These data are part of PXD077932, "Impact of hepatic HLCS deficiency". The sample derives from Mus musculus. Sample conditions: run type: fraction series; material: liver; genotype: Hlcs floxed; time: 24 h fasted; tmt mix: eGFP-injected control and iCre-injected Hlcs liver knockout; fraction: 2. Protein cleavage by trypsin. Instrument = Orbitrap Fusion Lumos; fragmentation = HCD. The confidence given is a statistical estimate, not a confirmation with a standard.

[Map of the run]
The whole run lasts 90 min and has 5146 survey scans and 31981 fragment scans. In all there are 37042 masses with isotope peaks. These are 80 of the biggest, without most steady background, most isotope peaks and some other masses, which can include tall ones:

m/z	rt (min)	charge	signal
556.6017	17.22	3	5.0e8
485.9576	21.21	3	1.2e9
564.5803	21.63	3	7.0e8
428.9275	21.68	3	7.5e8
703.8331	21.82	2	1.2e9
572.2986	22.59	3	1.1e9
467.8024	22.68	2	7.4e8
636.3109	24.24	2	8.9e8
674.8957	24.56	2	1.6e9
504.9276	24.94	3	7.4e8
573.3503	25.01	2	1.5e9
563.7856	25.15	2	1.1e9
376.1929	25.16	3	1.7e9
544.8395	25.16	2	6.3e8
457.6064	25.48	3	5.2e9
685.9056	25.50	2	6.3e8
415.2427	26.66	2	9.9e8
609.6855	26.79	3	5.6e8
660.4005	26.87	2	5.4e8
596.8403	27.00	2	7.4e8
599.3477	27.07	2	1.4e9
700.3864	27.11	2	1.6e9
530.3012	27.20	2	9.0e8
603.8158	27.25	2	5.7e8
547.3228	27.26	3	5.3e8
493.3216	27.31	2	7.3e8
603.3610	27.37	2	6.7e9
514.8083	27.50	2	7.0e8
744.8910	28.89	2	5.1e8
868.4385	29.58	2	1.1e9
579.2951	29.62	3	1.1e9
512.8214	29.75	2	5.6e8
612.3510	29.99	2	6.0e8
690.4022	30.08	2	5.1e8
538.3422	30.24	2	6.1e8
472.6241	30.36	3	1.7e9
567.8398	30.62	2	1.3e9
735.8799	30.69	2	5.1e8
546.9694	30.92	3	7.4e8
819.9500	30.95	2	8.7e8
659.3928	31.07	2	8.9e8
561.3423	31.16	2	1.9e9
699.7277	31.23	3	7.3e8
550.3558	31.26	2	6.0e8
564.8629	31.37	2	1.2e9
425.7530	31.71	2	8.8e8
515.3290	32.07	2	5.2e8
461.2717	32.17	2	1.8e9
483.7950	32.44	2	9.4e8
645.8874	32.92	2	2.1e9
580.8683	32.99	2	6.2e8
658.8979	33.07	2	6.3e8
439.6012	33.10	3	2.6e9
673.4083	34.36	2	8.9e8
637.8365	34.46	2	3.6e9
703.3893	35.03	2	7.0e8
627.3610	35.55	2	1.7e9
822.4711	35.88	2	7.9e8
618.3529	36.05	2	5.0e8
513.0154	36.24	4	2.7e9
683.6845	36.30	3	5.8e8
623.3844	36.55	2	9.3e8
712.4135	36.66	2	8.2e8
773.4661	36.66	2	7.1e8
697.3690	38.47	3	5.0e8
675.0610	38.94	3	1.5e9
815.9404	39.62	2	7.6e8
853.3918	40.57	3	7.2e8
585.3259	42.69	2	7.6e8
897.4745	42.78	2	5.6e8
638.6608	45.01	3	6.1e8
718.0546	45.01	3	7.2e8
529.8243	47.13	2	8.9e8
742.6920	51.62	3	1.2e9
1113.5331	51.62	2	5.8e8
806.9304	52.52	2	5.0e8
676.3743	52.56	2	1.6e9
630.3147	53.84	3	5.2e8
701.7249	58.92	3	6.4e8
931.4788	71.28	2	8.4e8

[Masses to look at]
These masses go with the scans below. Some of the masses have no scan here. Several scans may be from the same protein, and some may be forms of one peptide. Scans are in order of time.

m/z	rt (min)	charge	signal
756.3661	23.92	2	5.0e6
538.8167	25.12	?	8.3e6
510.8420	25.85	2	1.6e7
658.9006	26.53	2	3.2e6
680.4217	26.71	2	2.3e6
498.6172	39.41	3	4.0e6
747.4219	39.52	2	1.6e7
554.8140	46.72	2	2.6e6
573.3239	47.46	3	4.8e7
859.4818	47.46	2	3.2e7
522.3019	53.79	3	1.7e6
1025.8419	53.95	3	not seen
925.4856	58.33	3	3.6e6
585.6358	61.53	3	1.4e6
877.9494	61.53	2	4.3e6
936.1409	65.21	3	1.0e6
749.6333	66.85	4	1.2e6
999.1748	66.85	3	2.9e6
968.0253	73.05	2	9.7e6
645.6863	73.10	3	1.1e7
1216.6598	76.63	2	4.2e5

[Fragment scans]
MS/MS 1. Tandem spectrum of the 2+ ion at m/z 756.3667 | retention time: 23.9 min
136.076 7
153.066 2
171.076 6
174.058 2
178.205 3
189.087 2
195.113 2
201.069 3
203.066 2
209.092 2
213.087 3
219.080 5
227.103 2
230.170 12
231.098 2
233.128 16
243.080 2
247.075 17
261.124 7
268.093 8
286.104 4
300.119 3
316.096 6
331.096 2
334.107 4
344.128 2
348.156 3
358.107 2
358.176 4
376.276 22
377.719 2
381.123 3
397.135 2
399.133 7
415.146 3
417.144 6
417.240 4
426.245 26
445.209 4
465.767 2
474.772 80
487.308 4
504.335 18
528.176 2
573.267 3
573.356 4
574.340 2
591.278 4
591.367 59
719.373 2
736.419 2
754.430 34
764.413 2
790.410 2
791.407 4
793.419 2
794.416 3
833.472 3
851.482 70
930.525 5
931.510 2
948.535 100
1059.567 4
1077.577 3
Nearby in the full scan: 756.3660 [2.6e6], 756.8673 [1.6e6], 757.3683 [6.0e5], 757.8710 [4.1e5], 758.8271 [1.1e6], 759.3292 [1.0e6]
Proposed sequence: MDSTEPPYSQK(+229.16), firm, 99%
From: Elongation factor 1-alpha 1 (Eef1a1, P10126)
Annotated peaks: 376.28 y1+, 504.34 y2+, 591.37 y3+, 754.43 y4+, 851.48 y5+, 426.25 y5++, 948.54 y6+, 474.77 y6++, 1077.58 y7+, 247.08 b2+, 334.11 b3+, 487.31 y2-NH3+, 573.36 y3-H2O+, 574.34 y3-NH3+, 736.42 y4-H2O+, 833.47 y5-H2O+, 417.24 y5-H2O++, 930.53 y6-H2O+, 931.51 y6-NH3+, 465.77 y6-H2O++, 1059.57 y7-H2O+, 316.10 b3-H2O+, 417.14 b4-H2O+, 219.08 a2+, 171.08 internal-ST-H2O, 189.09 internal-ST, 195.11 internal-PP, 203.07 internal-DS, 209.09 internal-EP-H2O, 213.09 internal-TE-H2O, 227.10 internal-EP, 231.10 internal-TE, 233.13 internal-PY-CO, 261.12 internal-PY, 348.16 internal-PYS, 358.18 internal-PPY, 445.21 internal-PPYS, 573.27 internal-PPYSQ, 136.08 imm(Y), 230.17 whole tag

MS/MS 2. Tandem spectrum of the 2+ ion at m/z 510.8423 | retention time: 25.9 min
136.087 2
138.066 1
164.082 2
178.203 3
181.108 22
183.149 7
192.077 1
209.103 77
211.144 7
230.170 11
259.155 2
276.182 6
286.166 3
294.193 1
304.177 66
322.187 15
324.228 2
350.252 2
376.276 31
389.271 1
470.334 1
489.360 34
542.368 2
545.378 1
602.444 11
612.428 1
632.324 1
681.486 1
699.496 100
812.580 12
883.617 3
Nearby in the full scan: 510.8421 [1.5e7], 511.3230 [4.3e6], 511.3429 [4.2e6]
Proposed sequence: HAIPIIK(+229.16), firm, 99%
From: ATP-dependent RNA helicase DDX3Y (Ddx3y, Q62095) (or a close relative)
Annotated peaks: 376.28 y1+, 489.36 y2+, 602.44 y3+, 699.50 y4+, 350.25 y4++, 812.58 y5+, 883.62 y6+, 209.10 b2+, 322.19 b3+, 681.49 y4-H2O+, 304.18 b3-H2O+, 181.11 a2+, 294.19 a3+, 183.15 internal-IP-CO, 211.14 internal-IP, 324.23 internal-IPI, 230.17 whole tag

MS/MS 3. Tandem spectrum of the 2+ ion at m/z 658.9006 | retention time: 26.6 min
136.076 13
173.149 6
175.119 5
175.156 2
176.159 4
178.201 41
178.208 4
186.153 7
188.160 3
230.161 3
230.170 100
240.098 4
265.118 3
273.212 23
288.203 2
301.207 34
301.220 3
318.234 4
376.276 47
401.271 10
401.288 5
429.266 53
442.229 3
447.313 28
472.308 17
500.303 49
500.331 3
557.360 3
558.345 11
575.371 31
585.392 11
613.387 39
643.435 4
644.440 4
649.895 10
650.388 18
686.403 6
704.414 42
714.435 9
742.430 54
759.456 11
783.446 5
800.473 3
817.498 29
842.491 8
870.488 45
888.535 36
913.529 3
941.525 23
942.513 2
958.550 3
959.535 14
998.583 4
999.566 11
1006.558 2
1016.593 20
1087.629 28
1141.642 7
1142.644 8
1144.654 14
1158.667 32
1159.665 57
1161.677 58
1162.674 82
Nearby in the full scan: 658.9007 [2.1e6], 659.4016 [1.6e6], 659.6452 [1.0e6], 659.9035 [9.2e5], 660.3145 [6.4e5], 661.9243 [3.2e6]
Proposed sequence: (+229.16)-AQALEQAK(+229.16), firm, 99%
From: SPARC-related modular calcium-binding protein 1 (Smoc1, Q8BLY1)
Annotated peaks: 376.28 y1+, 447.31 y2+, 575.37 y3+, 704.41 y4+, 817.50 y5+, 888.54 y6+, 1016.59 y7+, 301.21 b1+, 429.27 b2+, 500.30 b3+, 613.39 b4+, 742.43 b5+, 870.49 b6+, 941.53 b7+, 557.36 y3-H2O+, 558.35 y3-NH3+, 686.40 y4-H2O+, 800.47 y5-NH3+, 998.58 y7-H2O+, 999.57 y7-NH3+, 273.21 a1+, 401.27 a2+, 472.31 a3+, 585.39 a4+, 714.44 a5+, 842.49 a6+, 913.53 a7+, 649.90 p-H2O++, 650.39 p-NH3++, 442.23 internal-QALE, 230.17 whole tag

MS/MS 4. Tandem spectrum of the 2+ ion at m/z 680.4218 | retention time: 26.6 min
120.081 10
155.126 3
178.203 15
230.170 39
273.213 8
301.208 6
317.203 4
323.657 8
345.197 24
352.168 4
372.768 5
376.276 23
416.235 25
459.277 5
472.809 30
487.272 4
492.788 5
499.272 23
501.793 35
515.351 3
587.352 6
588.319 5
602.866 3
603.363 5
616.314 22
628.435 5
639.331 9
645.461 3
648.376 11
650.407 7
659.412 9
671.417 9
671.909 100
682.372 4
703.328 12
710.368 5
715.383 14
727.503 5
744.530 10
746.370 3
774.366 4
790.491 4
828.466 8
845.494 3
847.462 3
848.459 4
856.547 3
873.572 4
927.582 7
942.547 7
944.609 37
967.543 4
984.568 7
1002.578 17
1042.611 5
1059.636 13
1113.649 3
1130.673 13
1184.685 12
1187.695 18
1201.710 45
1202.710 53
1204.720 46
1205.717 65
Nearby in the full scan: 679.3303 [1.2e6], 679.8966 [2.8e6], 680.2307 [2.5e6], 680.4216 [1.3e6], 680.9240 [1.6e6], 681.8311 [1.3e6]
Proposed sequence: (+229.16)-ADAEVLRK(+229.16), firm, 99%
From: Annexin A5 (Anxa5, P48036)
Annotated peaks: 376.28 y1+, 645.46 y3+, 744.53 y4+, 372.77 y4++, 873.57 y5+, 944.61 y6+, 472.81 y6++, 1059.64 y7+, 301.21 b1+, 416.24 b2+, 487.27 b3+, 616.31 b4+, 715.38 b5+, 828.47 b6+, 984.57 b7+, 492.79 b7++, 515.35 y2-NH3+, 628.44 y3-NH3+, 727.50 y4-NH3+, 856.55 y5-NH3+, 927.58 y6-NH3+, 1042.61 y7-NH3+, 967.54 b7-NH3+, 273.21 a1+, 459.28 a3+, 588.32 a4+, 671.42 p-H2O++, 671.91 p-NH3++, 230.17 whole tag

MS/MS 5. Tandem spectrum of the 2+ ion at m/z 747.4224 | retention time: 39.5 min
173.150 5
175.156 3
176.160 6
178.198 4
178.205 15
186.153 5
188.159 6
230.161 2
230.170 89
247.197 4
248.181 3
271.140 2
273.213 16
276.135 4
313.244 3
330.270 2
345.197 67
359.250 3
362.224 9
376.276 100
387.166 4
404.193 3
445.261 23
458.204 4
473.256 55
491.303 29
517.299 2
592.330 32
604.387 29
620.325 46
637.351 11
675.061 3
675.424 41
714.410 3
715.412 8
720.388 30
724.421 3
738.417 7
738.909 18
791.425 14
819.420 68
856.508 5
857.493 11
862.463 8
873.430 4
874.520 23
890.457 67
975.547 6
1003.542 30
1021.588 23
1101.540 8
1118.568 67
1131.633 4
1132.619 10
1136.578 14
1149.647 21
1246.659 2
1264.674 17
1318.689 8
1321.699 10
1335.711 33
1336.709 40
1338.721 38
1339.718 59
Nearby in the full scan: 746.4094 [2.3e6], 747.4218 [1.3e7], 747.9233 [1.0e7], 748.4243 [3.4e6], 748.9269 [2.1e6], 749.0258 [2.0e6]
Proposed sequence: (+229.16)-DQFQAALDK(+229.16), firm, 99%
From: Complement C4-B (C4b, P01029) (or a close relative)
Annotated peaks: 376.28 y1+, 491.30 y2+, 604.39 y3+, 675.42 y4+, 874.52 y6+, 1021.59 y7+, 1149.65 y8+, 345.20 b1+, 473.26 b2+, 620.33 b3+, 819.42 b5+, 890.46 b6+, 1003.54 b7+, 1118.57 b8+, 359.25 y1-NH3+, 856.51 y6-H2O+, 857.49 y6-NH3+, 1131.63 y8-H2O+, 1132.62 y8-NH3+, 873.43 b6-NH3+, 1101.54 b8-NH3+, 445.26 a2+, 592.33 a3+, 791.43 a5+, 862.46 a6+, 975.55 a7+, 738.42 p-H2O++, 738.91 p-NH3++, 271.14 internal-QAA, 276.14 internal-QF, 404.19 internal-QFQ, 230.17 whole tag

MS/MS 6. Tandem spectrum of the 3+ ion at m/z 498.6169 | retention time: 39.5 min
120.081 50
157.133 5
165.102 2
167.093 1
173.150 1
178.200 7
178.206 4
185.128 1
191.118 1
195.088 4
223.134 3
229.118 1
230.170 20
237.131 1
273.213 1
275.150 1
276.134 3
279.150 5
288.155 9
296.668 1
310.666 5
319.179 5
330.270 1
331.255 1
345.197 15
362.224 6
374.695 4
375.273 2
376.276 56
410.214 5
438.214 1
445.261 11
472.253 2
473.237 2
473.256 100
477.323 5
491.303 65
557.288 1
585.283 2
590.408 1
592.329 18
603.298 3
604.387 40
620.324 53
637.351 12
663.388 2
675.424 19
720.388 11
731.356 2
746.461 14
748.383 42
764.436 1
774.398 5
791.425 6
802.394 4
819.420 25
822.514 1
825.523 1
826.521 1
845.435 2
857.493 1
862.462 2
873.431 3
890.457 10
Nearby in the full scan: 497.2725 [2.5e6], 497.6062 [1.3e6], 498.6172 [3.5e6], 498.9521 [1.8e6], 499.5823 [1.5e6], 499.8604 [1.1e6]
Same neutral mass as scan 5, at another charge and at about the same time. Recurring here: that scan's b2+, b3+, b5+, b6+, y1+, y2+, y3+ and y4+.
Proposed sequence: (+229.16)-DQFQAALDK(+229.16), firm, 99%
From: Complement C4-B (C4b, P01029) (or a close relative)
Annotated peaks: 376.28 y1+, 491.30 y2+, 604.39 y3+, 675.42 y4+, 746.46 y5+, 345.20 b1+, 473.26 b2+, 620.32 b3+, 748.38 b4+, 819.42 b5+, 890.46 b6+, 857.49 y6-NH3+, 603.30 b3-NH3+, 731.36 b4-NH3+, 802.39 b5-NH3+, 873.43 b6-NH3+, 445.26 a2+, 592.33 a3+, 720.39 a4+, 791.43 a5+, 862.46 a6+, 157.13 internal-AL-CO, 185.13 internal-AL, 229.12 internal-LD, 276.13 internal-QF, 120.08 imm(F), 230.17 whole tag

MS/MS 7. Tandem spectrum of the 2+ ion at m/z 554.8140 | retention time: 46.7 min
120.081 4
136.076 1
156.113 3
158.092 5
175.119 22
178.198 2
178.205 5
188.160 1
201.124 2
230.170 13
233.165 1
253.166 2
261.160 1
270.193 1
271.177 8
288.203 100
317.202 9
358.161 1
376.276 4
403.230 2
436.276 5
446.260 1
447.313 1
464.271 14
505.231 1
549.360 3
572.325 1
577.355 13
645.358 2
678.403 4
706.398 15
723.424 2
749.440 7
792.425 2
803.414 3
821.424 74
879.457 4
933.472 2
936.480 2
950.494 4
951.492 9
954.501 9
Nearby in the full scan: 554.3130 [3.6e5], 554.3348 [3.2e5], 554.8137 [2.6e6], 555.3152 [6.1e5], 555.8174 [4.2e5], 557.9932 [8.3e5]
Proposed sequence: (+229.16)-SFLEDIR, firm, 99%
From: 6-phosphogluconate dehydrogenase, decarboxylating (Pgd, Q9DCD0)
Annotated peaks: 175.12 y1+, 288.20 y2+, 403.23 y3+, 645.36 y5+, 792.43 y6+, 317.20 b1+, 464.27 b2+, 577.36 b3+, 706.40 b4+, 821.42 b5+, 158.09 y1-NH3+, 270.19 y2-H2O+, 271.18 y2-NH3+, 446.26 b2-H2O+, 803.41 b5-H2O+, 436.28 a2+, 549.36 a3+, 678.40 a4+, 233.17 internal-FL-CO, 261.16 internal-FL, 358.16 internal-LED, 505.23 internal-FLED, 120.08 imm(F), 230.17 whole tag

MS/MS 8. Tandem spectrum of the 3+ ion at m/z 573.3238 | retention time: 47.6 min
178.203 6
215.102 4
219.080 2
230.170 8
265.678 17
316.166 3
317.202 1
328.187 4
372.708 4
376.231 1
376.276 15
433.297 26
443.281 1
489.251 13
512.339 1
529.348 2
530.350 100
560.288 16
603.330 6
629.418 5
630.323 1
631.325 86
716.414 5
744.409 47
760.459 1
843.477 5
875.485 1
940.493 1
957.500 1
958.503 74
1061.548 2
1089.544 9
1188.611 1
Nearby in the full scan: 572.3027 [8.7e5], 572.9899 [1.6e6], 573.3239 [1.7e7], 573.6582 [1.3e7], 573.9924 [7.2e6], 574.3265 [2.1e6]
Proposed sequence: (+229.16)-SGDAAIVDMVPGK(+229.16), firm, 99%
From: Elongation factor 1-alpha 1 (Eef1a1, P10126)
Annotated peaks: 376.28 y1+, 433.30 y2+, 530.35 y3+, 265.68 y3++, 629.42 y4+, 760.46 y5+, 875.49 y6+, 317.20 b1+, 489.25 b3+, 560.29 b4+, 631.33 b5+, 744.41 b6+, 843.48 b7+, 958.50 b8+, 1089.54 b9+, 1188.61 b10+, 512.34 y3-H2O+, 940.49 b8-H2O+, 603.33 a5+, 716.41 a6+, 1061.55 a9+, 215.10 internal-VD, 328.19 internal-IVD, 230.17 whole tag

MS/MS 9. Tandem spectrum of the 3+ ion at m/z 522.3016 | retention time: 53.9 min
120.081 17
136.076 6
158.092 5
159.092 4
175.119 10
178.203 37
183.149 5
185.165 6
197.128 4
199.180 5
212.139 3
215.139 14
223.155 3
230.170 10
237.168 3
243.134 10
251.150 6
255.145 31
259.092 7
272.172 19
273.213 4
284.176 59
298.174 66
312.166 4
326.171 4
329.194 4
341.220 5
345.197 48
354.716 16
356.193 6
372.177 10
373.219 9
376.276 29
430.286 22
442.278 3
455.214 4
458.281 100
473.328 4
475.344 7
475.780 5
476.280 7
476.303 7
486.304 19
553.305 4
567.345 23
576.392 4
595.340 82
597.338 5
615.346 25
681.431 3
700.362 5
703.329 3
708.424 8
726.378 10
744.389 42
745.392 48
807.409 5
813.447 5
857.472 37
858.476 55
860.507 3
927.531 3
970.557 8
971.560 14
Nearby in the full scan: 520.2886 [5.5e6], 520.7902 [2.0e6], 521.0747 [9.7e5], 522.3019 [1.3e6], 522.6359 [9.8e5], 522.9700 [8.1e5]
Proposed sequence: (+229.16)-DLHLLEEITPR, firm, 99%
From: Utrophin (Utrn, E9Q6R7)
Annotated peaks: 175.12 y1+, 272.17 y2+, 373.22 y3+, 486.30 y4+, 615.35 y5+, 744.39 y6+, 857.47 y7+, 970.56 y8+, 345.20 b1+, 458.28 b2+, 595.34 b3+, 298.17 b3++, 708.42 b4+, 354.72 b4++, 475.78 b6++, 158.09 y1-NH3+, 255.15 y2-NH3+, 356.19 y3-NH3+, 597.34 y5-H2O+, 726.38 y6-H2O+, 430.29 a2+, 567.35 a3+, 197.13 internal-IT-H2O, 215.14 internal-IT, 223.16 internal-LH-CO, 243.13 internal-LE, 251.15 internal-LH, 259.09 internal-EE, 372.18 internal-LEE, 230.17 whole tag

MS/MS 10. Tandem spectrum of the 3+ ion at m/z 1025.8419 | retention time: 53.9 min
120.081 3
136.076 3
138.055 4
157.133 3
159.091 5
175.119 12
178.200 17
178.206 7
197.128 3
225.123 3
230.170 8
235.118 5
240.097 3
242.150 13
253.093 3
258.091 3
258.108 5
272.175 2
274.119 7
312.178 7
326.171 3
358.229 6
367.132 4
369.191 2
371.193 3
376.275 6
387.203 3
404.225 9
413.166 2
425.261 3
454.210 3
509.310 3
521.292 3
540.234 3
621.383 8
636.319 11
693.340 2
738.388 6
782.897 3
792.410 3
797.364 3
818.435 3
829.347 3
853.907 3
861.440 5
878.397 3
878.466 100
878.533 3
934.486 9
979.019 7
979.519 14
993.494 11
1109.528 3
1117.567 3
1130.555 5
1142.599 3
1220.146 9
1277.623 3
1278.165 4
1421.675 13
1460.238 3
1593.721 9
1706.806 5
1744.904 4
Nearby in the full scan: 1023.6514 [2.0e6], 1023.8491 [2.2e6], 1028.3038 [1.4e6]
Proposed sequence: LQETASWLLAQQLGDGSFHDPC(+57.02)PVIHR, firm, 99%
From: Complement C4-B (C4b, P01029) (or a close relative)
Annotated peaks: 175.12 y1+, 312.18 y2+, 425.26 y3+, 621.38 y5+, 878.47 y7+, 993.49 y8+, 1130.56 y9+, 1277.62 y10+, 1421.68 y12+, 1593.72 y14+, 797.36 y14++, 1706.81 y15+, 853.91 y15++, 242.15 b2+, 371.19 b3+, 861.44 y7-NH3+, 225.12 b2-NH3+, 197.13 internal-PV, 240.10 internal-QE-H2O, 253.09 internal-HD, 258.09 internal-PC(+57.02), 258.11 internal-QE, 274.12 internal-SW, 369.19 internal-SWL-H2O, 387.20 internal-SWL, 454.21 internal-PC(+57.02)PV, 120.08 imm(F), 159.09 imm(W)

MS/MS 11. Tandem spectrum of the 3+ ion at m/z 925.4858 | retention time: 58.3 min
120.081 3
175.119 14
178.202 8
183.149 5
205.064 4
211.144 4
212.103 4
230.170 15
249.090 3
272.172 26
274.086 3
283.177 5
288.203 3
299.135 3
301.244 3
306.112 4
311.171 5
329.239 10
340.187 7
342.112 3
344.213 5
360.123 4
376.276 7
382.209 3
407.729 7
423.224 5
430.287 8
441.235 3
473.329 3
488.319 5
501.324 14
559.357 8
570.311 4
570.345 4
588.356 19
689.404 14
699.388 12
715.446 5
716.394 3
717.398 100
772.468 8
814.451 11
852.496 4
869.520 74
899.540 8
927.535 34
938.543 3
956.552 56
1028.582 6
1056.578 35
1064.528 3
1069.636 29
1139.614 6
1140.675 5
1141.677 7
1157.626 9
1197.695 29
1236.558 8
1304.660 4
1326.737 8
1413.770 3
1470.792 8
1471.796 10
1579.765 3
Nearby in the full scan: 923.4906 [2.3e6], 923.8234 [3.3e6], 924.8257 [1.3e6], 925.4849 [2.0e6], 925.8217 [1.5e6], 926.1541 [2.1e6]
Proposed sequence: (+229.16)-VTASEPLETM(+15.99)GSEGALSPGGVASLLR, firm, 99%
From: Complement C4-B (C4b, P01029)
Annotated peaks: 175.12 y1+, 288.20 y2+, 488.32 y4+, 559.36 y5+, 715.45 y7+, 772.47 y8+, 869.52 y9+, 956.55 y10+, 1069.64 y11+, 1140.68 y12+, 1197.70 y13+, 1326.74 y14+, 1413.77 y15+, 1470.79 y16+, 329.24 b1+, 430.29 b2+, 501.32 b3+, 588.36 b4+, 717.40 b5+, 814.45 b6+, 927.54 b7+, 1056.58 b8+, 1157.63 b9+, 1304.66 b10+, 852.50 y9-NH3+, 938.54 y10-H2O+, 570.35 b4-H2O+, 699.39 b5-H2O+, 1139.61 b9-H2O+, 301.24 a1+, 473.33 a3+, 689.40 a5+, 899.54 a7+, 1028.58 a8+, 183.15 internal-PL-CO, 205.06 internal-M(+15.99)G, 211.14 internal-PL, 212.10 internal-PGG, 249.09 internal-TM(+15.99), 299.14 internal-SPGG, 306.11 internal-TM(+15.99)G, 311.17 internal-PGGV, 340.19 internal-EPL, 382.21 internal-PGGVA, 441.24 internal-PLET, 230.17 whole tag, 1141.68 y12+ isotope, 1471.80 y16+ isotope

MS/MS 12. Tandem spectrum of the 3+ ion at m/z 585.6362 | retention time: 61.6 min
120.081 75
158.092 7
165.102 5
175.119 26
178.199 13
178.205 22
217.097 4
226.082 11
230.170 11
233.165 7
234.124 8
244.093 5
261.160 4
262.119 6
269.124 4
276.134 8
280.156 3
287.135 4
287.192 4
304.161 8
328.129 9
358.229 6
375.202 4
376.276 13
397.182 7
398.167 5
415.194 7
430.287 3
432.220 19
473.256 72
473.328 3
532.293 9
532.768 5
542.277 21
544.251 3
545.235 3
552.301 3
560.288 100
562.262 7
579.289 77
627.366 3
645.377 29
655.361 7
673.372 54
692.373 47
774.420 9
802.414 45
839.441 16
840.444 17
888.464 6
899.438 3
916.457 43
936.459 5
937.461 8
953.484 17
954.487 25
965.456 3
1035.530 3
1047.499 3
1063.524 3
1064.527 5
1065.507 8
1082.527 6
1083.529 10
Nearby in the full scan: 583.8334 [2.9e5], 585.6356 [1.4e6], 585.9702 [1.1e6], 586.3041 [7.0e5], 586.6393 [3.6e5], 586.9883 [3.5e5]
Proposed sequence: (+229.16)-GADSLENFLFQER, firm, 99%
From: ATP-dependent RNA helicase DDX3Y (Ddx3y, Q62095)
Annotated peaks: 175.12 y1+, 304.16 y2+, 432.22 y3+, 579.29 y4+, 692.37 y5+, 839.44 y6+, 953.48 y7+, 1082.53 y8+, 287.19 b1+, 358.23 b2+, 473.26 b3+, 560.29 b4+, 673.37 b5+, 802.41 b6+, 916.46 b7+, 1063.52 b8+, 158.09 y1-NH3+, 287.14 y2-NH3+, 415.19 y3-NH3+, 562.26 y4-NH3+, 936.46 y7-NH3+, 1065.51 y8-NH3+, 542.28 b4-H2O+, 655.36 b5-H2O+, 899.44 b7-NH3+, 532.29 a4+, 645.38 a5+, 774.42 a6+, 888.46 a7+, 1035.53 a8+, 226.08 internal-EN-H2O, 233.17 internal-FL-CO, 234.12 internal-NF-CO, 244.09 internal-EN, 261.16 internal-FL, 262.12 internal-NF, 276.13 internal-FQ, 375.20 internal-NFL, 120.08 imm(F), 230.17 whole tag, 840.44 y6+ isotope

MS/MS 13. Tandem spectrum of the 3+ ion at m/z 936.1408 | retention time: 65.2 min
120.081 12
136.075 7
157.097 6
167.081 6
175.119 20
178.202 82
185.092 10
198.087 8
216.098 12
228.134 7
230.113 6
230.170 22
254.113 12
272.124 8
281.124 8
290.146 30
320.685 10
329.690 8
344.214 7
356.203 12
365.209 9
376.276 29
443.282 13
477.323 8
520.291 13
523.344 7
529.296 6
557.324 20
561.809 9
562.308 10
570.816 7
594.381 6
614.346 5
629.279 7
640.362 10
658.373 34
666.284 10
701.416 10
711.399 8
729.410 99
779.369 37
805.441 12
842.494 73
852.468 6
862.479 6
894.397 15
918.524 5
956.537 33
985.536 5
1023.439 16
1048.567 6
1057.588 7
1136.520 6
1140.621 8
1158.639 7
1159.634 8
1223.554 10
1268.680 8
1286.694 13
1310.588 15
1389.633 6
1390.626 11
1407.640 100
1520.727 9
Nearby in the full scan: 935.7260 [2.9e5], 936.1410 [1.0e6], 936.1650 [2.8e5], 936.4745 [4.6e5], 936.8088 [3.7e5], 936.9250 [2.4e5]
Proposed sequence: (+229.16)-NVNTALNTTQIPSSIEDIFNDDR, firm, 99%
From: NEDD8-activating enzyme E1 regulatory subunit (Nae1, Q8VBW6)
Annotated peaks: 175.12 y1+, 290.15 y2+, 666.28 y5+, 779.37 y6+, 894.40 y7+, 1023.44 y8+, 1136.52 y9+, 1223.55 y10+, 1310.59 y11+, 1407.64 y12+, 1520.73 y13+, 344.21 b1+, 443.28 b2+, 557.32 b3+, 658.37 b4+, 729.41 b5+, 842.49 b6+, 956.54 b7+, 1057.59 b8+, 1158.64 b9+, 1286.69 b10+, 1389.63 y12-H2O+, 640.36 b4-H2O+, 711.40 b5-H2O+, 1140.62 b9-H2O+, 1268.68 b10-H2O+, 701.42 a5+, 157.10 internal-PS-CO, 167.08 internal-PS-H2O, 185.09 internal-PS, 198.09 internal-NT-H2O, 216.10 internal-NT, 228.13 internal-LN, 230.11 internal-TQ, 254.11 internal-PSS-H2O, 272.12 internal-PSS, 629.28 internal-PSSIED, 120.08 imm(F), 230.17 whole tag, 1159.63 b9+ isotope

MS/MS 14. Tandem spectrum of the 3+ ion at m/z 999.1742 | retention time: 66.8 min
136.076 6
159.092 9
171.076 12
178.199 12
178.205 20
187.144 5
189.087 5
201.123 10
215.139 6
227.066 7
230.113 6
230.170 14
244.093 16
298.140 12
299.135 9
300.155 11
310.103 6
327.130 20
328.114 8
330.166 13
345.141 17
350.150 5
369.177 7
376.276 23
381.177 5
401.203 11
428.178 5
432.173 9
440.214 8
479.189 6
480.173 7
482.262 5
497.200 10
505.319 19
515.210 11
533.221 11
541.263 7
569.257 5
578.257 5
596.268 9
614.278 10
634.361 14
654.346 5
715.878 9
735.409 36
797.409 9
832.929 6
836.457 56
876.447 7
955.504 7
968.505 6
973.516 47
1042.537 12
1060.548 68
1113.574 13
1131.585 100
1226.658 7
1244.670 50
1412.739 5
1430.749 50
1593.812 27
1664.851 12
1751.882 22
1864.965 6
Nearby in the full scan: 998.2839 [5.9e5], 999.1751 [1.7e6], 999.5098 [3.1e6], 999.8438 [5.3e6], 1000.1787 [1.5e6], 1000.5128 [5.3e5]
Proposed sequence: STQDTVVTLDALSAYWIASHTTEEK(+229.16), firm, 99%
From: Complement C4-B (C4b, P01029) (or a close relative)
Annotated peaks: 376.28 y1+, 505.32 y2+, 634.36 y3+, 735.41 y4+, 836.46 y5+, 973.52 y6+, 1060.55 y7+, 1131.59 y8+, 1244.67 y9+, 1430.75 y10+, 715.88 y10++, 1593.81 y11+, 797.41 y11++, 1664.85 y12+, 832.93 y12++, 876.45 y13++, 968.51 y15++, 189.09 b2+, 432.17 b4+, 533.22 b5+, 955.50 y6-H2O+, 1042.54 y7-H2O+, 1113.57 y8-H2O+, 1226.66 y9-H2O+, 1412.74 y10-H2O+, 171.08 b2-H2O+, 299.14 b3-H2O+, 515.21 b5-H2O+, 614.28 b6-H2O+, 187.14 internal-TL-CO, 201.12 internal-TV, 215.14 internal-TL, 230.11 internal-TQ, 244.09 internal-QD, 300.16 internal-LDA, 327.13 internal-TQD-H2O, 330.17 internal-TLD, 345.14 internal-TQD, 350.15 internal-YW, 401.20 internal-TLDA, 136.08 imm(Y), 159.09 imm(W), 230.17 whole tag

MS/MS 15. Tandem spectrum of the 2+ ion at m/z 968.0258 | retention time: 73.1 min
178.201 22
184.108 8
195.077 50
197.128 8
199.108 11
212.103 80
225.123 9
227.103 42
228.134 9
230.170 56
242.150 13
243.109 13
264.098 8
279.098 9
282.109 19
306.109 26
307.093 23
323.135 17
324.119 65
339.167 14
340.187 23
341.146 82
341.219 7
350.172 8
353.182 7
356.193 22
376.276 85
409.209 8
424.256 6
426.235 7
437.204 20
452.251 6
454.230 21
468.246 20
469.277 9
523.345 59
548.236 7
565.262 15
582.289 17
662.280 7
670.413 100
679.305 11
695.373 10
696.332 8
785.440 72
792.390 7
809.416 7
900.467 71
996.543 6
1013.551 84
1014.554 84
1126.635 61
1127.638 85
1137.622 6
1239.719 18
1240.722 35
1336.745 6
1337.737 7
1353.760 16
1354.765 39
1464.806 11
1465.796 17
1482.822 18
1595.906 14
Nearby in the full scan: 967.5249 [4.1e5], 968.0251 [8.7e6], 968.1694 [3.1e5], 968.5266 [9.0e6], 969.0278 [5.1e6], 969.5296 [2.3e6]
Proposed sequence: NPELQNLLLDDFFK(+229.16), firm, 99%
From: 6-phosphogluconate dehydrogenase, decarboxylating (Pgd, Q9DCD0)
Annotated peaks: 376.28 y1+, 523.35 y2+, 670.41 y3+, 785.44 y4+, 900.47 y5+, 1013.55 y6+, 1126.64 y7+, 1239.72 y8+, 1353.76 y9+, 212.10 b2+, 341.15 b3+, 454.23 b4+, 582.29 b5+, 696.33 b6+, 809.42 b7+, 1336.75 y9-NH3+, 1464.81 y10-NH3+, 195.08 b2-NH3+, 323.14 b3-H2O+, 324.12 b3-NH3+, 437.20 b4-NH3+, 565.26 b5-NH3+, 679.31 b6-NH3+, 792.39 b7-NH3+, 184.11 a2+, 426.24 a4+, 199.11 internal-PE-CO, 227.10 internal-PE, 228.13 internal-NL, 242.15 internal-LQ, 243.11 internal-QN, 340.19 internal-PEL, 341.22 internal-NLL, 356.19 internal-LQN, 468.25 internal-PELQ, 469.28 internal-LQNL, 695.37 internal-PELQNL, 230.17 whole tag, 1014.55 y6+ isotope, 1127.64 y7+ isotope

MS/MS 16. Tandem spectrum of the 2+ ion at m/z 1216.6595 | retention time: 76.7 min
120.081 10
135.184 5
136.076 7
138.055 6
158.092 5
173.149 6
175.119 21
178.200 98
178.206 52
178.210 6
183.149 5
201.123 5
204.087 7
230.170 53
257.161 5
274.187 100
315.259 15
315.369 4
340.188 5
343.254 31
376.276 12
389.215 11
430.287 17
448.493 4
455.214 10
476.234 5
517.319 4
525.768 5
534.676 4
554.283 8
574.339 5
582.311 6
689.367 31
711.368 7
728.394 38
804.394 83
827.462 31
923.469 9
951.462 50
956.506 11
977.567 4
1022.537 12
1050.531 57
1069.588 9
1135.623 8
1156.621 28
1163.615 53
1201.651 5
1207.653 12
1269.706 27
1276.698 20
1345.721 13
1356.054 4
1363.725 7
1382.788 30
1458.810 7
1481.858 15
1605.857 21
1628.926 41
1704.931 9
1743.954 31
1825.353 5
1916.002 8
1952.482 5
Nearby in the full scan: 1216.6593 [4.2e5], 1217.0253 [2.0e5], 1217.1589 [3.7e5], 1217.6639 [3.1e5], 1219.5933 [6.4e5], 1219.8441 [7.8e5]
Proposed sequence: (+229.16)-LSSGDDFVLLSLEVPLEDVR, firm, 99%
From: Complement C4-B (C4b, P01029) (or a close relative)
Annotated peaks: 175.12 y1+, 274.19 y2+, 389.22 y3+, 728.39 y6+, 827.46 y7+, 956.51 y8+, 1069.59 y9+, 1156.62 y10+, 1269.71 y11+, 1382.79 y12+, 1481.86 y13+, 1628.93 y14+, 1743.95 y15+, 1916.00 y17+, 343.25 b1+, 430.29 b2+, 517.32 b3+, 574.34 b4+, 689.37 b5+, 804.39 b6+, 951.46 b7+, 1050.53 b8+, 1163.62 b9+, 1276.70 b10+, 1363.73 b11+, 1605.86 b13+, 1704.93 b14+, 158.09 y1-NH3+, 257.16 y2-NH3+, 711.37 y6-NH3+, 1345.72 b11-H2O+, 1458.81 b12-H2O+, 315.26 a1+, 923.47 a7+, 1022.54 a8+, 1135.62 a9+, 1207.65 p-H2O++, 201.12 internal-LS, 340.19 internal-PLE, 455.21 internal-PLED, 554.28 internal-PLEDV, 120.08 imm(F), 230.17 whole tag

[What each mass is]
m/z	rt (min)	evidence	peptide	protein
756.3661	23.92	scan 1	MDSTEPPYSQK(+229.16)	Eef1a1
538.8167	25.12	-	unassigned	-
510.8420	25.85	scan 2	HAIPIIK(+229.16)	Ddx3y (or a close relative)
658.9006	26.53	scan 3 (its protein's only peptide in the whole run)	(+229.16)-AQALEQAK(+229.16)	Smoc1 (rests on one peptide)
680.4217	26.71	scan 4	(+229.16)-ADAEVLRK(+229.16)	Anxa5
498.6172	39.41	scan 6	(+229.16)-DQFQAALDK(+229.16)	C4b (or a close relative)
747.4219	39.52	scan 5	(+229.16)-DQFQAALDK(+229.16)	C4b (or a close relative)
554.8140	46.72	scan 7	(+229.16)-SFLEDIR	Pgd
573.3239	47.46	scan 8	(+229.16)-SGDAAIVDMVPGK(+229.16)	Eef1a1
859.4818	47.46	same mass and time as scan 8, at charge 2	(+229.16)-SGDAAIVDMVPGK(+229.16)	Eef1a1
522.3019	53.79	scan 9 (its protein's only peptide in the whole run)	(+229.16)-DLHLLEEITPR	Utrn (rests on one peptide)
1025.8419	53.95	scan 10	LQETASWLLAQQLGDGSFHDPC(+57.02)PVIHR	C4b (or a close relative)
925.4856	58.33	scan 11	(+229.16)-VTASEPLETM(+15.99)GSEGALSPGGVASLLR	C4b
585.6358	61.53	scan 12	(+229.16)-GADSLENFLFQER	Ddx3y
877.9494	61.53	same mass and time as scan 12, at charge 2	(+229.16)-GADSLENFLFQER	Ddx3y
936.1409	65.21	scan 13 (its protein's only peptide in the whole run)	(+229.16)-NVNTALNTTQIPSSIEDIFNDDR	Nae1 (rests on one peptide)
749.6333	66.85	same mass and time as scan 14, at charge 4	STQDTVVTLDALSAYWIASHTTEEK(+229.16)	C4b (or a close relative)
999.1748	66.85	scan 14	STQDTVVTLDALSAYWIASHTTEEK(+229.16)	C4b (or a close relative)
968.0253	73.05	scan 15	NPELQNLLLDDFFK(+229.16)	Pgd
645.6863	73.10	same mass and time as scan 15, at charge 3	NPELQNLLLDDFFK(+229.16)	Pgd
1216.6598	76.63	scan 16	(+229.16)-LSSGDDFVLLSLEVPLEDVR	C4b (or a close relative)

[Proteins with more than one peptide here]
- Scans 1 and 8: 2 peptides of Elongation factor 1-alpha 1 (Eef1a1, P10126). These scans cover residues 155-165 and 396-408 of its 462 residues.
- Scans 2 and 12: 2 peptides of ATP-dependent RNA helicase DDX3Y (Ddx3y, Q62095). These scans cover residues 208-214 and 452-464 of its 658 residues. 1 of the peptides could also come from a close relative.
- Scans 5, 6, 10, 11, 14 and 16: 5 peptides of Complement C4-B (C4b, P01029). These scans cover residues 74-93, 315-323, 976-1001, 1096-1122 and 1297-1321 of its 1738 residues. 4 of the peptides could also come from a close relative.
- Scans 7 and 15: 2 peptides of 6-phosphogluconate dehydrogenase, decarboxylating (Pgd, Q9DCD0). These scans cover residues 318-324 and 383-396 of its 483 residues.